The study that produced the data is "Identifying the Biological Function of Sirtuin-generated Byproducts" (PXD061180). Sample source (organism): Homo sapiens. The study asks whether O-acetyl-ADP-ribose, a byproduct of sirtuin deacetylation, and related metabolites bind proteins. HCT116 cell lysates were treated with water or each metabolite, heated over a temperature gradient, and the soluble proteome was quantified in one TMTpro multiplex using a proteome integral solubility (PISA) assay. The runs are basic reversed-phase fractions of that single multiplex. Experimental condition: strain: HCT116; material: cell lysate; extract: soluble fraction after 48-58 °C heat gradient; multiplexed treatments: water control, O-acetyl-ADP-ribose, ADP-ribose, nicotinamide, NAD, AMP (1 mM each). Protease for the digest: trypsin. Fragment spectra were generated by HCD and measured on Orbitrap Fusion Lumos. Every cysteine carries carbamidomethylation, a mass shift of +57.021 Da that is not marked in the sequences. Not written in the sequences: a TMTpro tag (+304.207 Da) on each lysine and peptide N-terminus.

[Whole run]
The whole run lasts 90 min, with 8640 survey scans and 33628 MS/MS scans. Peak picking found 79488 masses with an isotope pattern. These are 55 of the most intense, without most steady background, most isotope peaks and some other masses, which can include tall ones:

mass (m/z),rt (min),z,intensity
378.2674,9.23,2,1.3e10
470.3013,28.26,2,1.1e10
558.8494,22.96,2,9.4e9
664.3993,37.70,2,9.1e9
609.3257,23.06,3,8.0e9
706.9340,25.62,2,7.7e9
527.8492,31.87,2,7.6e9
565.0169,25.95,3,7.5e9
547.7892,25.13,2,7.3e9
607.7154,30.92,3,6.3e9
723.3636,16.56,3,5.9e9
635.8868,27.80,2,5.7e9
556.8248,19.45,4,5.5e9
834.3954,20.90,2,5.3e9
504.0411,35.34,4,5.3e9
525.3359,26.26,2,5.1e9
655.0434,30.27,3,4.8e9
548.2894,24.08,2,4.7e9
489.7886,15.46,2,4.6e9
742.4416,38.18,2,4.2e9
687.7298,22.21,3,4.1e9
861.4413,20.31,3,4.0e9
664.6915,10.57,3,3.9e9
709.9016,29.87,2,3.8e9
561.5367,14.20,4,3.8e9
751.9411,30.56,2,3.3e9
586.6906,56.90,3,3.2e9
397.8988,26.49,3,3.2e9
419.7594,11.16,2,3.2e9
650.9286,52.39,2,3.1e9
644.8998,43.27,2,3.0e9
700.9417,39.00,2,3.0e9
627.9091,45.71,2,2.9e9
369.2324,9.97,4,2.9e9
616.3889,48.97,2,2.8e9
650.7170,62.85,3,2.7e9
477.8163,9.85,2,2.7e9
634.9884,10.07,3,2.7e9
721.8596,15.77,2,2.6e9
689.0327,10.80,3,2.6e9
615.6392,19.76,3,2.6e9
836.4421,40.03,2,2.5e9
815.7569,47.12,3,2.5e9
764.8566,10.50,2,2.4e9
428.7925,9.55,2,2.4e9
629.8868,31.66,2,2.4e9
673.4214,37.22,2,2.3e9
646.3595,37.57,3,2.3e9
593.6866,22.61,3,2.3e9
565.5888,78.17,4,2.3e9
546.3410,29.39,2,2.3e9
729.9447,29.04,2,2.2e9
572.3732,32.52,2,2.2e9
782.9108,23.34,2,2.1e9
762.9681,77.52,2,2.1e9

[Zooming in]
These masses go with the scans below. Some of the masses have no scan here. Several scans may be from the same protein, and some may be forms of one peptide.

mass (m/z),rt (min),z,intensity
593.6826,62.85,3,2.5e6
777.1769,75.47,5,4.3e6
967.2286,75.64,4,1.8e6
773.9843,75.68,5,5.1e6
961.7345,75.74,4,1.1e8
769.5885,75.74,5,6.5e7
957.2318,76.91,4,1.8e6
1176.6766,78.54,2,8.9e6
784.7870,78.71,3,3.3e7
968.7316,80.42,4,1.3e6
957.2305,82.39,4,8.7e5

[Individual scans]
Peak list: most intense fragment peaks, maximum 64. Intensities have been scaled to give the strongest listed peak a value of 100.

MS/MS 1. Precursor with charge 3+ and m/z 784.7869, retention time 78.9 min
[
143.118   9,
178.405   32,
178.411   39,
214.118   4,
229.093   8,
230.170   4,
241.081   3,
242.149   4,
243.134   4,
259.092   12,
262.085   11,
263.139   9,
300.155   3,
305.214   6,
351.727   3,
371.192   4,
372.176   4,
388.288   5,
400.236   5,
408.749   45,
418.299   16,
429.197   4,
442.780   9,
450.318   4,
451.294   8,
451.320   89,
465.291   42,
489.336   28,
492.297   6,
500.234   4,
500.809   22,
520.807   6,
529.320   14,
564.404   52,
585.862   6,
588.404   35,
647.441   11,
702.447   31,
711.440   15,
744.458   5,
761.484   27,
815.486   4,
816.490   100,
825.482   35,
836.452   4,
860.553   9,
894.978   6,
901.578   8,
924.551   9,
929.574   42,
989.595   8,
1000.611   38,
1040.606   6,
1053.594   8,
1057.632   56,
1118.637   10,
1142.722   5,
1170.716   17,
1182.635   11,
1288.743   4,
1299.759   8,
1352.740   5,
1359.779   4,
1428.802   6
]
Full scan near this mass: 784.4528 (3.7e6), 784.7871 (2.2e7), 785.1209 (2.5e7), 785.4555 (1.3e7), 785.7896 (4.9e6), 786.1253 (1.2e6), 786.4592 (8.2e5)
Rank 1: LAVNNIAGIEEVNM[+15.9949]IK
Confidence in the match: confident, 99%
Alternatives: none in contention
Protein: Transcription factor BTF3 homolog 4 (BTF3L4, Q96K17)
Peak assignments:
[
143.118   9 <unassigned>,
178.405   32 <unassigned>,
178.411   39 <unassigned>,
214.118   4 <internal VN>,
229.093   8 <internal NN>,
230.170   4 <unassigned>,
241.081   3 <internal EE-H2O>,
242.149   4 <internal IAG>,
243.134   4 <internal IE>,
259.092   12 <internal EE>,
262.085   11 <internal NM[+15.9949]>,
263.139   9 <unassigned>,
300.155   3 <internal GIE>,
305.214   6 <cleaved tag>,
351.727   3 <unassigned>,
371.192   4 <internal AGIE>,
372.176   4 <internal IEE>,
388.288   5 <unassigned>,
400.236   5 <unassigned>,
408.749   45 <unassigned>,
418.299   16 <b1>,
429.197   4 <internal GIEE>,
442.780   9 <unassigned>,
450.318   4 <unassigned>,
451.294   8 <unassigned>,
451.320   89 <y1>,
465.291   42 <unassigned>,
489.336   28 <b2>,
492.297   6 <unassigned>,
500.234   4 <unassigned>,
500.809   22 <unassigned>,
520.807   6 <unassigned>,
529.320   14 <unassigned>,
564.404   52 <y2>,
585.862   6 <unassigned>,
588.404   35 <b3>,
647.441   11 <y3-CH4SO>,
702.447   31 <b4>,
711.440   15 <y3>,
744.458   5 <unassigned>,
761.484   27 <y4-CH4SO>,
815.486   4 <unassigned>,
816.490   100 <b5>,
825.482   35 <y4>,
836.452   4 <unassigned>,
860.553   9 <y5-CH4SO>,
894.978   6 <unassigned>,
901.578   8 <a6>,
924.551   9 <y5>,
929.574   42 <b6>,
989.595   8 <y6-CH4SO>,
1000.611   38 <b7>,
1040.606   6 <b8-NH3>,
1053.594   8 <y6>,
1057.632   56 <b8>,
1118.637   10 <y7-CH4SO>,
1142.722   5 <a9>,
1170.716   17 <b9>,
1182.635   11 <y7>,
1288.743   4 <y9-CH4SO>,
1299.759   8 <b10>,
1352.740   5 <y9>,
1359.779   4 <y10-CH4SO>,
1428.802   6 <b11>
]

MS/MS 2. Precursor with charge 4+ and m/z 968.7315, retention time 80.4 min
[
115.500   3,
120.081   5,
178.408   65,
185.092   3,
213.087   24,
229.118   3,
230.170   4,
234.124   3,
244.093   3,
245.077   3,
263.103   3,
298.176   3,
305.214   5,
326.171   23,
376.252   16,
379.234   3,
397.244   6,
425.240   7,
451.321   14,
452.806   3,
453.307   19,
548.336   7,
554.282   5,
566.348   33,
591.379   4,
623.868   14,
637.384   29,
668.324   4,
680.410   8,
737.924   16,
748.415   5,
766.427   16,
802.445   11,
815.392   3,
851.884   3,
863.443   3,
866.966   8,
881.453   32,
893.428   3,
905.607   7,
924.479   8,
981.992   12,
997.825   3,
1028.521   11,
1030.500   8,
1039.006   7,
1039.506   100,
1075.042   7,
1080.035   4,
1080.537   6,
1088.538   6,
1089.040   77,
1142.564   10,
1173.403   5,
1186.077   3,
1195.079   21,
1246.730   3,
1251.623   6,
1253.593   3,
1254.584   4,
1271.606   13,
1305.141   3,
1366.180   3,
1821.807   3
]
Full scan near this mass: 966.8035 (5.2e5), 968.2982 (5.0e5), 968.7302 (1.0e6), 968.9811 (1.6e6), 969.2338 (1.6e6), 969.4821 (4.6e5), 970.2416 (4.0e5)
Rank 1: APKPEDIDEEDDDVPDLVENFDEAS[+27.9949]K
Confidence in the match: fairly confident, 90%
Alternatives: none in contention
Protein: Transcription factor BTF3 homolog 4 (BTF3L4, Q96K17)
Peak assignments:
[
115.500   3 <unassigned>,
120.081   5 <imm. F>,
178.408   65 <unassigned>,
185.092   3 <internal PD-CO>,
213.087   24 <internal PD>,
229.118   3 <internal DI>,
230.170   4 <unassigned>,
234.124   3 <unassigned>,
244.093   3 <internal EN>,
245.077   3 <internal ED>,
263.103   3 <internal FD>,
298.176   3 <unassigned>,
305.214   5 <cleaved tag>,
326.171   23 <internal PDL>,
376.252   16 <b1>,
379.234   3 <unassigned>,
397.244   6 <unassigned>,
425.240   7 <internal VPDL>,
451.321   14 <y1>,
452.806   3 <unassigned>,
453.307   19 <b3++>,
548.336   7 <y2-H2O>,
554.282   5 <internal PDLVE>,
566.348   33 <y2>,
591.379   4 <unassigned>,
623.868   14 <b6++>,
637.384   29 <y3>,
668.324   4 <internal PDLVEN>,
680.410   8 <b7++>,
737.924   16 <b8++>,
748.415   5 <y4-H2O>,
766.427   16 <y4>,
802.445   11 <b9++>,
815.392   3 <unassigned>,
851.884   3 <unassigned>,
863.443   3 <y5-H2O>,
866.966   8 <b10++>,
881.453   32 <y5>,
893.428   3 <unassigned>,
905.607   7 <b3>,
924.479   8 <b11++>,
981.992   12 <b12++>,
997.825   3 <unassigned>,
1028.521   11 <y6>,
1030.500   8 <b13-H2O++>,
1039.006   7 <unassigned>,
1039.506   100 <b13++>,
1075.042   7 <unassigned>,
1080.035   4 <b14-H2O++>,
1080.537   6 <b14-NH3++>,
1088.538   6 <unassigned>,
1089.040   77 <b14++>,
1142.564   10 <y7>,
1173.403   5 <unassigned>,
1186.077   3 <b16-H2O++>,
1195.079   21 <b16++>,
1246.730   3 <b6>,
1251.623   6 <b17++>,
1253.593   3 <y8-H2O>,
1254.584   4 <y8-NH3>,
1271.606   13 <y8>,
1305.141   3 <unassigned>,
1366.180   3 <unassigned>,
1821.807   3 <unassigned>
]

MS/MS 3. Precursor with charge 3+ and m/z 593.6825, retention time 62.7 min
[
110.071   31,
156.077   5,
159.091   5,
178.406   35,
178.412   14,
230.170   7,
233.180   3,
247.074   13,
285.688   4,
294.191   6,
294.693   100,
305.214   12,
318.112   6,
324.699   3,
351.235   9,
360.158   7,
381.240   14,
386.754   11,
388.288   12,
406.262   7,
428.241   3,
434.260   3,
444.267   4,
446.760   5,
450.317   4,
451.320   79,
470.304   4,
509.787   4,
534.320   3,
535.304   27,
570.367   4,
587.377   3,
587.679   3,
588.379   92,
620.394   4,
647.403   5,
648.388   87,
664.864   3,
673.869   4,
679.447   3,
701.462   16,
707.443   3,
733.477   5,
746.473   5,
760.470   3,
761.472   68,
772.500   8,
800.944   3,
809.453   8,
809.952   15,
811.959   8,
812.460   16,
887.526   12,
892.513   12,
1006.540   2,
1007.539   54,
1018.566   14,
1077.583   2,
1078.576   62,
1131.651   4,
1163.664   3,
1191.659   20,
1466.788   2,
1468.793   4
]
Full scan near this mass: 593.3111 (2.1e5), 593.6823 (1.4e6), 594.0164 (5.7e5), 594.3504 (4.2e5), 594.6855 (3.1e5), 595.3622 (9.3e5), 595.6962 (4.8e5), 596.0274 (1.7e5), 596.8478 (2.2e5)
Rank 1: TELIMDAIHK
Confidence in the match: confident, 99%
Alternatives: none in contention
Protein: Proline-serine-threonine phosphatase-interacting protein 2 (PSTPIP2, Q9H939)
Peak assignments:
[
110.071   31 <imm. H>,
156.077   5 <unassigned>,
159.091   5 <unassigned>,
178.406   35 <unassigned>,
178.412   14 <unassigned>,
230.170   7 <unassigned>,
233.180   3 <unassigned>,
247.074   13 <internal MD>,
285.688   4 <unassigned>,
294.191   6 <unassigned>,
294.693   100 <y2++>,
305.214   12 <cleaved tag>,
318.112   6 <internal MDA>,
324.699   3 <unassigned>,
351.235   9 <y3++>,
360.158   7 <internal IMD>,
381.240   14 <unassigned>,
386.754   11 <y4++>,
388.288   12 <unassigned>,
406.262   7 <b1>,
428.241   3 <unassigned>,
434.260   3 <unassigned>,
444.267   4 <y5++>,
446.760   5 <unassigned>,
450.317   4 <unassigned>,
451.320   79 <y1>,
470.304   4 <unassigned>,
509.787   4 <y6++>,
534.320   3 <unassigned>,
535.304   27 <b2>,
570.367   4 <y2-H2O>,
587.377   3 <unassigned>,
587.679   3 <precursor-H2O+++>,
588.379   92 <y2>,
620.394   4 <a3>,
647.403   5 <unassigned>,
648.388   87 <b3>,
664.864   3 <b9++>,
673.869   4 <unassigned>,
679.447   3 <unassigned>,
701.462   16 <y3>,
707.443   3 <unassigned>,
733.477   5 <a4>,
746.473   5 <unassigned>,
760.470   3 <unassigned>,
761.472   68 <b4>,
772.500   8 <y4>,
800.944   3 <unassigned>,
809.453   8 <unassigned>,
809.952   15 <unassigned>,
811.959   8 <unassigned>,
812.460   16 <unassigned>,
887.526   12 <y5>,
892.513   12 <b5>,
1006.540   2 <unassigned>,
1007.539   54 <b6>,
1018.566   14 <y6>,
1077.583   2 <unassigned>,
1078.576   62 <b7>,
1131.651   4 <y7>,
1163.664   3 <a8>,
1191.659   20 <b8>,
1466.788   2 <unassigned>,
1468.793   4 <unassigned>
]

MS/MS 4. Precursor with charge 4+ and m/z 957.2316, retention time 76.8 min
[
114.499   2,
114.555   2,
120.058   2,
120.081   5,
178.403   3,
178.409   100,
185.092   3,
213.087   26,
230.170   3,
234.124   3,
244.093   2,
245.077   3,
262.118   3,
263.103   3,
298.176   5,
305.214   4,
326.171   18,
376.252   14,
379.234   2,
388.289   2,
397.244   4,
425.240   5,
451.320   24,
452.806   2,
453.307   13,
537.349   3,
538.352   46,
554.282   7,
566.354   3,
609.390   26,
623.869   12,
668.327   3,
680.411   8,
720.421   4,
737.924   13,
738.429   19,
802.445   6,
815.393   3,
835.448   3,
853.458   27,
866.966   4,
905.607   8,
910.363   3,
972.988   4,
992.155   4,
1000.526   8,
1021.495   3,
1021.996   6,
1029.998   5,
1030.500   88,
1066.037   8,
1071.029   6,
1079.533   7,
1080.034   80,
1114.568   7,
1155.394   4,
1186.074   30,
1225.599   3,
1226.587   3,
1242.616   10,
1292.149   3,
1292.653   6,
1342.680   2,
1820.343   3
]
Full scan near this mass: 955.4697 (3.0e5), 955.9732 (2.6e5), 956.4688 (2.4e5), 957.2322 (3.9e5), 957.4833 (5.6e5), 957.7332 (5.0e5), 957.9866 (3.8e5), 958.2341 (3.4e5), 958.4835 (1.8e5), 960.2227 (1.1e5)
Rank 1: APKPEDIDEED[-18.0106]DDVPDLVENFDEASK
Confidence in the match: tentative, 40%
Alternatives: APKPEDIDEEDD[-18.0106]DVPDLVENFDEASK (tentative, 40%)
Positional isomers that this scan does not fully resolve.
Protein: Transcription factor BTF3 homolog 4 (BTF3L4, Q96K17)
Peak assignments (first sequence):
[
114.499   2 <unassigned>,
114.555   2 <unassigned>,
120.058   2 <unassigned>,
120.081   5 <imm. F>,
178.403   3 <unassigned>,
178.409   100 <unassigned>,
185.092   3 <internal PD-CO>,
213.087   26 <internal PD>,
230.170   3 <unassigned>,
234.124   3 <internal NF-CO>,
244.093   2 <internal EN>,
245.077   3 <internal ED>,
262.118   3 <internal NF>,
263.103   3 <internal FD>,
298.176   5 <unassigned>,
305.214   4 <cleaved tag>,
326.171   18 <internal PDL>,
376.252   14 <b1>,
379.234   2 <unassigned>,
388.289   2 <unassigned>,
397.244   4 <unassigned>,
425.240   5 <internal VPDL>,
451.320   24 <y1>,
452.806   2 <unassigned>,
453.307   13 <b3++>,
537.349   3 <unassigned>,
538.352   46 <y2>,
554.282   7 <internal PDLVE>,
566.354   3 <b5++>,
609.390   26 <y3>,
623.869   12 <b6++>,
668.327   3 <internal PDLVEN>,
680.411   8 <b7++>,
720.421   4 <y4-H2O>,
737.924   13 <b8++>,
738.429   19 <y4>,
802.445   6 <b9++>,
815.393   3 <unassigned>,
835.448   3 <y5-H2O>,
853.458   27 <y5>,
866.966   4 <b10++>,
905.607   8 <b3>,
910.363   3 <unassigned>,
972.988   4 <b12++>,
992.155   4 <unassigned>,
1000.526   8 <y6>,
1021.495   3 <b13-H2O++>,
1021.996   6 <b13-NH3++>,
1029.998   5 <unassigned>,
1030.500   88 <b13++>,
1066.037   8 <unassigned>,
1071.029   6 <b14-H2O++>,
1079.533   7 <unassigned>,
1080.034   80 <b14++>,
1114.568   7 <y7>,
1155.394   4 <unassigned>,
1186.074   30 <b16++>,
1225.599   3 <y8-H2O>,
1226.587   3 <y8-NH3>,
1242.616   10 <b17++>,
1292.149   3 <b18++>,
1292.653   6 <b18++ 13C>,
1342.680   2 <y9>,
1820.343   3 <unassigned>
]

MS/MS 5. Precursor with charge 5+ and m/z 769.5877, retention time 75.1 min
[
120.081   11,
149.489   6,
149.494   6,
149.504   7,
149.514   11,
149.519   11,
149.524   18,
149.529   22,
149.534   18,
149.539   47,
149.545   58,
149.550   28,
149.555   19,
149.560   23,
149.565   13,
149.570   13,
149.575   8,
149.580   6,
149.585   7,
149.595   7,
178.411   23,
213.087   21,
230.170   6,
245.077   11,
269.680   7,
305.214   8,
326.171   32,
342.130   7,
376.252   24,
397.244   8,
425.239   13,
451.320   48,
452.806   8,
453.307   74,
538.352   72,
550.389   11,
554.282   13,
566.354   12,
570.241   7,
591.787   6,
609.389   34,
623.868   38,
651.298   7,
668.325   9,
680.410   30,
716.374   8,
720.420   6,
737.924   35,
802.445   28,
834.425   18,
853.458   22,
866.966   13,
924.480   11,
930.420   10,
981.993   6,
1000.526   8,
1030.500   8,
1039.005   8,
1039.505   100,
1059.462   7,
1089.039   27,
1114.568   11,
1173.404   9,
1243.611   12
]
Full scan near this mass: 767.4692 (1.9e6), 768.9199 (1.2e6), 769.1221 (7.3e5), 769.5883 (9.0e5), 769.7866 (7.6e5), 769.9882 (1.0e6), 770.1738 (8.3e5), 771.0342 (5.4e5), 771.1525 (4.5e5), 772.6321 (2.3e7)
Relative to scan 2, the neutral mass is about 27.99 Da lighter. The peaks in common include that scan's b8++, b9++, b10++, b11++, b12++, b13++, b14++ and y1. Shifted by that mass: scan 2's y2 to 538.352, y3 to 609.389, y5 to 853.458, y6 to 1000.526, y7 to 1114.568.
Rank 1: APKPEDIDEEDDDVPDLVENFDEASK
Confidence in the match: confident, 99%
Alternatives: none in contention
Protein: Transcription factor BTF3 homolog 4 (BTF3L4, Q96K17)
Peak assignments:
[
120.081   11 <imm. F>,
149.489   6 <unassigned>,
149.494   6 <unassigned>,
149.504   7 <unassigned>,
149.514   11 <unassigned>,
149.519   11 <unassigned>,
149.524   18 <unassigned>,
149.529   22 <unassigned>,
149.534   18 <unassigned>,
149.539   47 <unassigned>,
149.545   58 <unassigned>,
149.550   28 <unassigned>,
149.555   19 <unassigned>,
149.560   23 <unassigned>,
149.565   13 <unassigned>,
149.570   13 <unassigned>,
149.575   8 <unassigned>,
149.580   6 <unassigned>,
149.585   7 <unassigned>,
149.595   7 <unassigned>,
178.411   23 <unassigned>,
213.087   21 <internal PD>,
230.170   6 <unassigned>,
245.077   11 <internal ED>,
269.680   7 <y2++>,
305.214   8 <cleaved tag>,
326.171   32 <internal PDL>,
342.130   7 <internal PED>,
376.252   24 <b1>,
397.244   8 <unassigned>,
425.239   13 <internal VPDL>,
451.320   48 <y1>,
452.806   8 <unassigned>,
453.307   74 <b3++>,
538.352   72 <y2>,
550.389   11 <unassigned>,
554.282   13 <internal PDLVE>,
566.354   12 <b5++>,
570.241   7 <internal PEDID>,
591.787   6 <unassigned>,
609.389   34 <y3>,
623.868   38 <b6++>,
651.298   7 <unassigned>,
668.325   9 <internal PDLVEN>,
680.410   30 <b7++>,
716.374   8 <unassigned>,
720.420   6 <y4-H2O>,
737.924   35 <b8++>,
802.445   28 <b9++>,
834.425   18 <y12++>,
853.458   22 <y5>,
866.966   13 <b10++>,
924.480   11 <b11++>,
930.420   10 <unassigned>,
981.993   6 <b12++>,
1000.526   8 <y6>,
1030.500   8 <b13-H2O++>,
1039.005   8 <unassigned>,
1039.505   100 <b13++>,
1059.462   7 <unassigned>,
1089.039   27 <b14++>,
1114.568   11 <y7>,
1173.404   9 <unassigned>,
1243.611   12 <y8>
]

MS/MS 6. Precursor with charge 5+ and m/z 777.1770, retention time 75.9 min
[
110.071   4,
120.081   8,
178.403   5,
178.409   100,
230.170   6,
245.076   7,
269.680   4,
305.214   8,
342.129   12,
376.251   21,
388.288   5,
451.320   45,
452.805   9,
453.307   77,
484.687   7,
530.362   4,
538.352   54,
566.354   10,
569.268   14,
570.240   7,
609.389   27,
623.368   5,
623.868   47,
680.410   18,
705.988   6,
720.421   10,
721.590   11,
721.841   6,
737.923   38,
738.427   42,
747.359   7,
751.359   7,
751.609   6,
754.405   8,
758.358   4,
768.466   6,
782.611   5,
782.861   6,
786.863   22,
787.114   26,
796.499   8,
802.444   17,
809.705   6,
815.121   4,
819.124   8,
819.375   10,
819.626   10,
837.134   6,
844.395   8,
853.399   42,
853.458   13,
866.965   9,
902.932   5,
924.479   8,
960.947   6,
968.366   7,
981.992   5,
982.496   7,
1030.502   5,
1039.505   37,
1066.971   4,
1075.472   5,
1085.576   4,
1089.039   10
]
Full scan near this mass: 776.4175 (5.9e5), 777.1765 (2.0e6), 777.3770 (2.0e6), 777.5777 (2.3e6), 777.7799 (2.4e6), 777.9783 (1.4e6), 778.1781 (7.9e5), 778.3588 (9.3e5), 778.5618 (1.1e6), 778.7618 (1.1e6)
Against scan 5, the neutral mass is about 37.95 Da heavier. Recurring here: that scan's b12++, b13++, b14++, y1, y2, y2++, y3 and y5. Moved by the same mass, divided by the ion's charge: scan 5's y12++ to 853.399.
Rank 1: APKPEDIDEEDDDVPDLVENFDEASK with a calcium ion in place of two protons (+37.947 Da) (unlocalised)
Confidence in the match: fairly confident, 90%
Alternatives: none in contention
Protein: Transcription factor BTF3 homolog 4 (BTF3L4, Q96K17)
Peak assignments:
[
110.071   4 <unassigned>,
120.081   8 <imm. F>,
178.403   5 <unassigned>,
178.409   100 <unassigned>,
230.170   6 <unassigned>,
245.076   7 <internal ED>,
269.680   4 <y2++>,
305.214   8 <cleaved tag>,
342.129   12 <internal PED>,
376.251   21 <b1>,
388.288   5 <unassigned>,
451.320   45 <y1>,
452.805   9 <unassigned>,
453.307   77 <b3++>,
484.687   7 <unassigned>,
530.362   4 <internal PK>,
538.352   54 <y2>,
566.354   10 <b5++>,
569.268   14 <unassigned>,
570.240   7 <internal PEDID>,
609.389   27 <y3>,
623.368   5 <unassigned>,
623.868   47 <b6++>,
680.410   18 <b7++>,
705.988   6 <unassigned>,
720.421   10 <y4-H2O>,
721.590   11 <unassigned>,
721.841   6 <unassigned>,
737.923   38 <b8++>,
738.427   42 <y4>,
747.359   7 <y10++>,
751.359   7 <unassigned>,
751.609   6 <unassigned>,
754.405   8 <unassigned>,
758.358   4 <unassigned>,
768.466   6 <unassigned>,
782.611   5 <unassigned>,
782.861   6 <unassigned>,
786.863   22 <unassigned>,
787.114   26 <unassigned>,
796.499   8 <unassigned>,
802.444   17 <b9++>,
809.705   6 <unassigned>,
815.121   4 <unassigned>,
819.124   8 <unassigned>,
819.375   10 <unassigned>,
819.626   10 <unassigned>,
837.134   6 <unassigned>,
844.395   8 <y12-H2O++>,
853.399   42 <y12++>,
853.458   13 <y5>,
866.965   9 <b10++>,
902.932   5 <y13++>,
924.479   8 <b11++>,
960.947   6 <unassigned>,
968.366   7 <unassigned>,
981.992   5 <b12++>,
982.496   7 <b12++ 13C>,
1030.502   5 <b13-H2O++>,
1039.505   37 <b13++>,
1066.971   4 <unassigned>,
1075.472   5 <y16++>,
1085.576   4 <unassigned>,
1089.039   10 <b14++>
]

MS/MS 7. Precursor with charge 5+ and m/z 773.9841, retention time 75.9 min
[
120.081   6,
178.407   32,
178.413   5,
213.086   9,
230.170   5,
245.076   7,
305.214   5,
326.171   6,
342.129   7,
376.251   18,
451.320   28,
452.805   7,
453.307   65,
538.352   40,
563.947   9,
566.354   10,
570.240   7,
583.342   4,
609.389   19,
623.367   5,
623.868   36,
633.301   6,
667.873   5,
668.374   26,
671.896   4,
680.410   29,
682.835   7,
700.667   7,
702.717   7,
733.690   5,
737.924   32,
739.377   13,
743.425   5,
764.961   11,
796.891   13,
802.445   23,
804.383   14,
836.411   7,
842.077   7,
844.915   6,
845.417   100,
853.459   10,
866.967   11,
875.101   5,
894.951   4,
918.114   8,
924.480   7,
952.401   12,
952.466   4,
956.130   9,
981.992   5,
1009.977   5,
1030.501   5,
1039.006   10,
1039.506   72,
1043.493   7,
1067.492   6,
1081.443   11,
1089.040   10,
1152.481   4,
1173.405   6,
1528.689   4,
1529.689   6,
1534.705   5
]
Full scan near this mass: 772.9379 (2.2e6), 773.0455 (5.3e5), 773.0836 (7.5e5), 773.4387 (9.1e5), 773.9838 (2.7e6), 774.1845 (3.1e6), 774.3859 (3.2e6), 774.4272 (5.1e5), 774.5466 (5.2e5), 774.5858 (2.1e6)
Relative to scan 5, the neutral mass is about 21.98 Da heavier. Shared peaks include that scan's b11++, b12++, b13++, b14++, y1, y2, y3 and y5. Moved by the same mass, divided by the ion's charge: scan 5's y12++ to 845.417.
Rank 1: APKPEDIDEEDDDVPDLVENFDEASK with a sodium ion in place of a proton (+21.982 Da); the site is not settled
Confidence in the match: fairly confident, 90%
Alternatives: none in contention
Protein: Transcription factor BTF3 homolog 4 (BTF3L4, Q96K17)
Peak assignments:
[
120.081   6 <imm. F>,
178.407   32 <unassigned>,
178.413   5 <unassigned>,
213.086   9 <internal PD>,
230.170   5 <unassigned>,
245.076   7 <internal ED>,
305.214   5 <cleaved tag>,
326.171   6 <internal PDL>,
342.129   7 <internal PED>,
376.251   18 <b1>,
451.320   28 <y1>,
452.805   7 <unassigned>,
453.307   65 <b3++>,
538.352   40 <y2>,
563.947   9 <unassigned>,
566.354   10 <b5++>,
570.240   7 <internal PEDID>,
583.342   4 <unassigned>,
609.389   19 <y3>,
623.367   5 <unassigned>,
623.868   36 <b6++>,
633.301   6 <y8++>,
667.873   5 <unassigned>,
668.374   26 <unassigned>,
671.896   4 <b7-NH3++>,
680.410   29 <b7++>,
682.835   7 <y9++>,
700.667   7 <unassigned>,
702.717   7 <unassigned>,
733.690   5 <unassigned>,
737.924   32 <b8++>,
739.377   13 <y10++>,
743.425   5 <unassigned>,
764.961   11 <unassigned>,
796.891   13 <y11++>,
802.445   23 <b9++>,
804.383   14 <unassigned>,
836.411   7 <y12-H2O++>,
842.077   7 <unassigned>,
844.915   6 <unassigned>,
845.417   100 <y12++>,
853.459   10 <y5>,
866.967   11 <b10++>,
875.101   5 <unassigned>,
894.951   4 <y13++>,
918.114   8 <unassigned>,
924.480   7 <b11++>,
952.401   12 <unassigned>,
952.466   4 <y14++>,
956.130   9 <unassigned>,
981.992   5 <b12++>,
1009.977   5 <y15++>,
1030.501   5 <b13-H2O++>,
1039.006   10 <unassigned>,
1039.506   72 <b13++>,
1043.493   7 <unassigned>,
1067.492   6 <y16++>,
1081.443   11 <unassigned>,
1089.040   10 <b14++>,
1152.481   4 <unassigned>,
1173.405   6 <unassigned>,
1528.689   4 <unassigned>,
1529.689   6 <unassigned>,
1534.705   5 <unassigned>
]

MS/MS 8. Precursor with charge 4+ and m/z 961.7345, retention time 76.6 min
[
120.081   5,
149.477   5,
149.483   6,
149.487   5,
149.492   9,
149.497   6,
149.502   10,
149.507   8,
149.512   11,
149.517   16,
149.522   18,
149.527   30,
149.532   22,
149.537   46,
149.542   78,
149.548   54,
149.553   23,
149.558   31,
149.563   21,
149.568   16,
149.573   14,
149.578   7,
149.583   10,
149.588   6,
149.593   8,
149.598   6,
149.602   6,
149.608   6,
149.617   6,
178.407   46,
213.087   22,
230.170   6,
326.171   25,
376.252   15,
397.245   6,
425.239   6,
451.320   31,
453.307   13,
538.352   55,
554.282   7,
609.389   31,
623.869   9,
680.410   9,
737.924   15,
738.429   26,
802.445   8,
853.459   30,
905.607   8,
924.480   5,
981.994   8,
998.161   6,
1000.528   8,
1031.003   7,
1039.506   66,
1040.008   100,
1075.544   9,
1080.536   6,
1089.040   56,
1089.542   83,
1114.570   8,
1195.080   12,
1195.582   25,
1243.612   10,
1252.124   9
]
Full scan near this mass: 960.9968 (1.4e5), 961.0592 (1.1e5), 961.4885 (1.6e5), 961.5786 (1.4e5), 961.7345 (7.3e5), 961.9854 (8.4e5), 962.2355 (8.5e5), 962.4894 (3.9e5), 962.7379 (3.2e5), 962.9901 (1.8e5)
Same neutral mass as scan 5, at another charge. Shared peaks include that scan's b14++, y1, y2, y3, y5, y6, y7 and y8.
Rank 1: APKPEDIDEEDDDVPDLVENFDEASK
Confidence in the match: confident, 99%
Alternatives: none in contention
Protein: Transcription factor BTF3 homolog 4 (BTF3L4, Q96K17)
Peak assignments:
[
120.081   5 <imm. F>,
149.477   5 <unassigned>,
149.483   6 <unassigned>,
149.487   5 <unassigned>,
149.492   9 <unassigned>,
149.497   6 <unassigned>,
149.502   10 <unassigned>,
149.507   8 <unassigned>,
149.512   11 <unassigned>,
149.517   16 <unassigned>,
149.522   18 <unassigned>,
149.527   30 <unassigned>,
149.532   22 <unassigned>,
149.537   46 <unassigned>,
149.542   78 <unassigned>,
149.548   54 <unassigned>,
149.553   23 <unassigned>,
149.558   31 <unassigned>,
149.563   21 <unassigned>,
149.568   16 <unassigned>,
149.573   14 <unassigned>,
149.578   7 <unassigned>,
149.583   10 <unassigned>,
149.588   6 <unassigned>,
149.593   8 <unassigned>,
149.598   6 <unassigned>,
149.602   6 <unassigned>,
149.608   6 <unassigned>,
149.617   6 <unassigned>,
178.407   46 <unassigned>,
213.087   22 <unassigned>,
230.170   6 <unassigned>,
326.171   25 <internal PDL>,
376.252   15 <b1>,
397.245   6 <unassigned>,
425.239   6 <internal VPDL>,
451.320   31 <y1>,
453.307   13 <b3++>,
538.352   55 <y2>,
554.282   7 <internal PDLVE>,
609.389   31 <y3>,
623.869   9 <b6++>,
680.410   9 <b7++>,
737.924   15 <b8++>,
738.429   26 <y4>,
802.445   8 <b9++>,
853.459   30 <y5>,
905.607   8 <b3>,
924.480   5 <b11++>,
981.994   8 <b12++>,
998.161   6 <unassigned>,
1000.528   8 <y6>,
1031.003   7 <b13-NH3++>,
1039.506   66 <b13++>,
1040.008   100 <b13++ 13C>,
1075.544   9 <unassigned>,
1080.536   6 <b14-NH3++>,
1089.040   56 <b14++>,
1089.542   83 <b14++ 13C>,
1114.570   8 <y7>,
1195.080   12 <b16++>,
1195.582   25 <b16++ 13C>,
1243.612   10 <y8>,
1252.124   9 <unassigned>
]

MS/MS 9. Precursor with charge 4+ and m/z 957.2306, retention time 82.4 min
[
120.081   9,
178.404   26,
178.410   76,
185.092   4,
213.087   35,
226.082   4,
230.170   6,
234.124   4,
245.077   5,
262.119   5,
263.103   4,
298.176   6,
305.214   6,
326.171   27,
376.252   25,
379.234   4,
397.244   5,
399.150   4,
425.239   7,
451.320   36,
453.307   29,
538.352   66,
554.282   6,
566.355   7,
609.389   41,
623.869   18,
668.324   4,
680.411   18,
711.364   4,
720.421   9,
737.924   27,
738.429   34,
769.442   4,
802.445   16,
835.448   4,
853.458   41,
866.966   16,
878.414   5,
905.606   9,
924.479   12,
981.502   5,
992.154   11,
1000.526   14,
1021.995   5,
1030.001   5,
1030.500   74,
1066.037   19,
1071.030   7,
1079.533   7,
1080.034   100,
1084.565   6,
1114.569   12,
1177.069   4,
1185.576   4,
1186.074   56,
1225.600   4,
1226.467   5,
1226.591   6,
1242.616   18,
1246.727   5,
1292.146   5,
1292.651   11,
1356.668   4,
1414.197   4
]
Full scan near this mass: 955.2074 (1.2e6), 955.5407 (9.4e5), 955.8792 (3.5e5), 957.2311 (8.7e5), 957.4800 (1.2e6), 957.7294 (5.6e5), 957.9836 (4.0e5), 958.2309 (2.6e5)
Rank 1: APKPEDIDEEDDD[-18.0106]VPDLVENFDEASK
Confidence in the match: tentative, 45%
Alternatives: APKPEDIDEEDD[-18.0106]DVPDLVENFDEASK (tentative, 40%); APKPEDIDEED[-18.0106]DDVPDLVENFDEASK (doubtful, 5%)
Positional isomers that this scan does not fully resolve.
Protein: Transcription factor BTF3 homolog 4 (BTF3L4, Q96K17)
Peak assignments (first sequence):
[
120.081   9 <imm. F>,
178.404   26 <unassigned>,
178.410   76 <unassigned>,
185.092   4 <internal PD-CO>,
213.087   35 <internal PD>,
226.082   4 <unassigned>,
230.170   6 <unassigned>,
234.124   4 <internal NF-CO>,
245.077   5 <internal ED>,
262.119   5 <internal NF>,
263.103   4 <internal FD>,
298.176   6 <unassigned>,
305.214   6 <cleaved tag>,
326.171   27 <internal PDL>,
376.252   25 <b1>,
379.234   4 <unassigned>,
397.244   5 <unassigned>,
399.150   4 <unassigned>,
425.239   7 <internal VPDL>,
451.320   36 <y1>,
453.307   29 <b3++>,
538.352   66 <y2>,
554.282   6 <internal PDLVE>,
566.355   7 <b5++>,
609.389   41 <y3>,
623.869   18 <b6++>,
668.324   4 <internal PDLVEN>,
680.411   18 <b7++>,
711.364   4 <unassigned>,
720.421   9 <y4-H2O>,
737.924   27 <b8++>,
738.429   34 <y4>,
769.442   4 <unassigned>,
802.445   16 <b9++>,
835.448   4 <y5-H2O>,
853.458   41 <y5>,
866.966   16 <b10++>,
878.414   5 <unassigned>,
905.606   9 <b3>,
924.479   12 <b11++>,
981.502   5 <unassigned>,
992.154   11 <unassigned>,
1000.526   14 <y6>,
1021.995   5 <b13-NH3++>,
1030.001   5 <unassigned>,
1030.500   74 <b13++>,
1066.037   19 <unassigned>,
1071.030   7 <b14-H2O++>,
1079.533   7 <unassigned>,
1080.034   100 <b14++>,
1084.565   6 <unassigned>,
1114.569   12 <y7>,
1177.069   4 <b16-H2O++>,
1185.576   4 <unassigned>,
1186.074   56 <b16++>,
1225.600   4 <y8-H2O>,
1226.467   5 <unassigned>,
1226.591   6 <y8-NH3>,
1242.616   18 <b17++>,
1246.727   5 <b6>,
1292.146   5 <b18++>,
1292.651   11 <b18++ 13C>,
1356.668   4 <b19++>,
1414.197   4 <unassigned>
]

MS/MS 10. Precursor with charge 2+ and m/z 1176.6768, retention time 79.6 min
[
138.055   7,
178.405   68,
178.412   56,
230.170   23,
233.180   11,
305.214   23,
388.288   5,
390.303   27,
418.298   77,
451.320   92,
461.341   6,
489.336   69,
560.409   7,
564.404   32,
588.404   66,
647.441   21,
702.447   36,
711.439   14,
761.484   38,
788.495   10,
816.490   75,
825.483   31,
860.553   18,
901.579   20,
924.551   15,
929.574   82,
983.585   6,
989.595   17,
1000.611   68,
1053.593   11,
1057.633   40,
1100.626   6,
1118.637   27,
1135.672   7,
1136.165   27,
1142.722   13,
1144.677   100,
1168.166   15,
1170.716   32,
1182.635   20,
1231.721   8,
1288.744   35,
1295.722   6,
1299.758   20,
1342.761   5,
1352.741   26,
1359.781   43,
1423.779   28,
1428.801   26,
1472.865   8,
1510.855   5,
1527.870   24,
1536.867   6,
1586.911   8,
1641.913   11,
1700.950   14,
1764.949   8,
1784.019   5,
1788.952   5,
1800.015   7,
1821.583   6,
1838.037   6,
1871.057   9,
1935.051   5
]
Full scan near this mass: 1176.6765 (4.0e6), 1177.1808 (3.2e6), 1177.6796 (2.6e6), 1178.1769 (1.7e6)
Same neutral mass as scan 1, in a different charge state. The peaks in common include scan 1's y1, y2, y3, y4, y5, y6, y7 and y9.
Rank 1: LAVNNIAGIEEVNM[+15.9949]IK
Confidence in the match: confident, 99%
Alternatives: none in contention
Protein: Transcription factor BTF3 homolog 4 (BTF3L4, Q96K17)
Peak assignments:
[
138.055   7 <unassigned>,
178.405   68 <unassigned>,
178.412   56 <unassigned>,
230.170   23 <unassigned>,
233.180   11 <unassigned>,
305.214   23 <cleaved tag>,
388.288   5 <unassigned>,
390.303   27 <a1>,
418.298   77 <b1>,
451.320   92 <y1>,
461.341   6 <a2>,
489.336   69 <b2>,
560.409   7 <a3>,
564.404   32 <y2>,
588.404   66 <b3>,
647.441   21 <y3-CH4SO>,
702.447   36 <b4>,
711.439   14 <y3>,
761.484   38 <y4-CH4SO>,
788.495   10 <a5>,
816.490   75 <b5>,
825.483   31 <y4>,
860.553   18 <y5-CH4SO>,
901.579   20 <a6>,
924.551   15 <y5>,
929.574   82 <b6>,
983.585   6 <b7-NH3>,
989.595   17 <y6-CH4SO>,
1000.611   68 <b7>,
1053.593   11 <y6>,
1057.633   40 <b8>,
1100.626   6 <unassigned>,
1118.637   27 <y7-CH4SO>,
1135.672   7 <unassigned>,
1136.165   27 <unassigned>,
1142.722   13 <a9>,
1144.677   100 <precursor-CH4SO++>,
1168.166   15 <precursor-NH3++>,
1170.716   32 <b9>,
1182.635   20 <y7>,
1231.721   8 <y8-CH4SO>,
1288.744   35 <y9-CH4SO>,
1295.722   6 <y8>,
1299.758   20 <b10>,
1342.761   5 <unassigned>,
1352.741   26 <y9>,
1359.781   43 <y10-CH4SO>,
1423.779   28 <y10>,
1428.801   26 <b11>,
1472.865   8 <y11-CH4SO>,
1510.855   5 <b12-NH3>,
1527.870   24 <b12>,
1536.867   6 <y11>,
1586.911   8 <y12-CH4SO>,
1641.913   11 <b13>,
1700.950   14 <y13-CH4SO>,
1764.949   8 <y13>,
1784.019   5 <unassigned>,
1788.952   5 <b14>,
1800.015   7 <y14-CH4SO>,
1821.583   6 <unassigned>,
1838.037   6 <b15-CH4SO>,
1871.057   9 <y15-CH4SO>,
1935.051   5 <y15>
]

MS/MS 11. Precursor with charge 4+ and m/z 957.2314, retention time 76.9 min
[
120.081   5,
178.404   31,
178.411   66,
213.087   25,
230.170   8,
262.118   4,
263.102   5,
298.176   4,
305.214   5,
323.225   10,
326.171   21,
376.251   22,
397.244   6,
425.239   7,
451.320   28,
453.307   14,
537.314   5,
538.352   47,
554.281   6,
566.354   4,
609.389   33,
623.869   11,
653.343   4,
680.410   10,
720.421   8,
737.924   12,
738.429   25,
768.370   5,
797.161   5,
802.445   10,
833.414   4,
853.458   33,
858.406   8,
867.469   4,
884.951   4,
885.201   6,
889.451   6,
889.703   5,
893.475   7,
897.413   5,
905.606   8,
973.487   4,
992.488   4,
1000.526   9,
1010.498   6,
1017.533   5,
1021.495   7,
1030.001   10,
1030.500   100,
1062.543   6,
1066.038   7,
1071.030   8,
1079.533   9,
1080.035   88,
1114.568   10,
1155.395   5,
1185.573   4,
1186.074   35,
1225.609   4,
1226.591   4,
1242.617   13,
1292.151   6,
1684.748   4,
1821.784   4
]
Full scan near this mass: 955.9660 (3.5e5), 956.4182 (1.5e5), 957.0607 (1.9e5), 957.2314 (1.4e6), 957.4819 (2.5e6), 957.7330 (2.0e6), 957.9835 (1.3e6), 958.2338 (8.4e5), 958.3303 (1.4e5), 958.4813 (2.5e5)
Rank 1: APKPEDIDEEDDD[-18.0106]VPDLVENFDEASK
Confidence in the match: doubtful, 25%
Alternatives: APKPEDIDEED[-18.0106]DDVPDLVENFDEASK (doubtful, 25%); APKPEDIDEEDD[-18.0106]DVPDLVENFDEASK (doubtful, 25%); APKPEDIDEE[-18.0106]DDDVPDLVENFDEASK (doubtful, 10%)
Positional isomers that this scan does not fully resolve.
Protein: Transcription factor BTF3 homolog 4 (BTF3L4, Q96K17)
Peak assignments (first sequence):
[
120.081   5 <imm. F>,
178.404   31 <unassigned>,
178.411   66 <unassigned>,
213.087   25 <internal PD>,
230.170   8 <unassigned>,
262.118   4 <internal NF>,
263.102   5 <internal FD>,
298.176   4 <unassigned>,
305.214   5 <cleaved tag>,
323.225   10 <unassigned>,
326.171   21 <internal PDL>,
376.251   22 <b1>,
397.244   6 <unassigned>,
425.239   7 <internal VPDL>,
451.320   28 <y1>,
453.307   14 <b3++>,
537.314   5 <unassigned>,
538.352   47 <y2>,
554.281   6 <internal PDLVE>,
566.354   4 <b5++>,
609.389   33 <y3>,
623.869   11 <b6++>,
653.343   4 <unassigned>,
680.410   10 <b7++>,
720.421   8 <y4-H2O>,
737.924   12 <b8++>,
738.429   25 <y4>,
768.370   5 <unassigned>,
797.161   5 <unassigned>,
802.445   10 <b9++>,
833.414   4 <unassigned>,
853.458   33 <y5>,
858.406   8 <unassigned>,
867.469   4 <unassigned>,
884.951   4 <unassigned>,
885.201   6 <unassigned>,
889.451   6 <unassigned>,
889.703   5 <unassigned>,
893.475   7 <unassigned>,
897.413   5 <unassigned>,
905.606   8 <b3>,
973.487   4 <b12-NH3++>,
992.488   4 <unassigned>,
1000.526   9 <y6>,
1010.498   6 <unassigned>,
1017.533   5 <unassigned>,
1021.495   7 <b13-H2O++>,
1030.001   10 <unassigned>,
1030.500   100 <b13++>,
1062.543   6 <unassigned>,
1066.038   7 <unassigned>,
1071.030   8 <b14-H2O++>,
1079.533   9 <unassigned>,
1080.035   88 <b14++>,
1114.568   10 <y7>,
1155.395   5 <unassigned>,
1185.573   4 <unassigned>,
1186.074   35 <b16++>,
1225.609   4 <y8-H2O>,
1226.591   4 <y8-NH3>,
1242.617   13 <b17++>,
1292.151   6 <b18++>,
1684.748   4 <unassigned>,
1821.784   4 <unassigned>
]

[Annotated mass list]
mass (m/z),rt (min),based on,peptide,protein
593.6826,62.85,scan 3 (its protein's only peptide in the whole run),TELIMDAIHK,PSTPIP2 (rests on one peptide)
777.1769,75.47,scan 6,"APKPEDIDEEDDDVPDLVENFDEASK, carrying a calcium ion in place of two protons (+37.947 Da) at an undetermined site",BTF3L4
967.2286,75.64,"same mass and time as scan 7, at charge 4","APKPEDIDEEDDDVPDLVENFDEASK plus a sodium ion in place of a proton (+21.982 Da), site not determined",BTF3L4
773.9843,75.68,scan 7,APKPEDIDEEDDDVPDLVENFDEASK with a sodium ion in place of a proton (+21.982 Da); the site is not settled,BTF3L4
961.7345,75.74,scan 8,APKPEDIDEEDDDVPDLVENFDEASK,BTF3L4
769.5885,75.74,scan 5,APKPEDIDEEDDDVPDLVENFDEASK,BTF3L4
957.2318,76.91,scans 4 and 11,APKPEDIDEED[-18.0106]DDVPDLVENFDEASK (site uncertain),BTF3L4
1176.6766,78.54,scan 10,LAVNNIAGIEEVNM[+15.9949]IK,BTF3L4
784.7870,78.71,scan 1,LAVNNIAGIEEVNM[+15.9949]IK,BTF3L4
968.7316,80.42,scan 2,APKPEDIDEEDDDVPDLVENFDEAS[+27.9949]K,BTF3L4
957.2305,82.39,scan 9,APKPEDIDEEDDD[-18.0106]VPDLVENFDEASK (site uncertain),BTF3L4

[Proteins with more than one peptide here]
- Scans 1, 2, 4, 5, 6, 7, 8, 9, 10 and 11: 2 peptides of Transcription factor BTF3 homolog 4 (BTF3L4, Q96K17). These scans cover residues 46-61 and 129-154 of its 158 residues.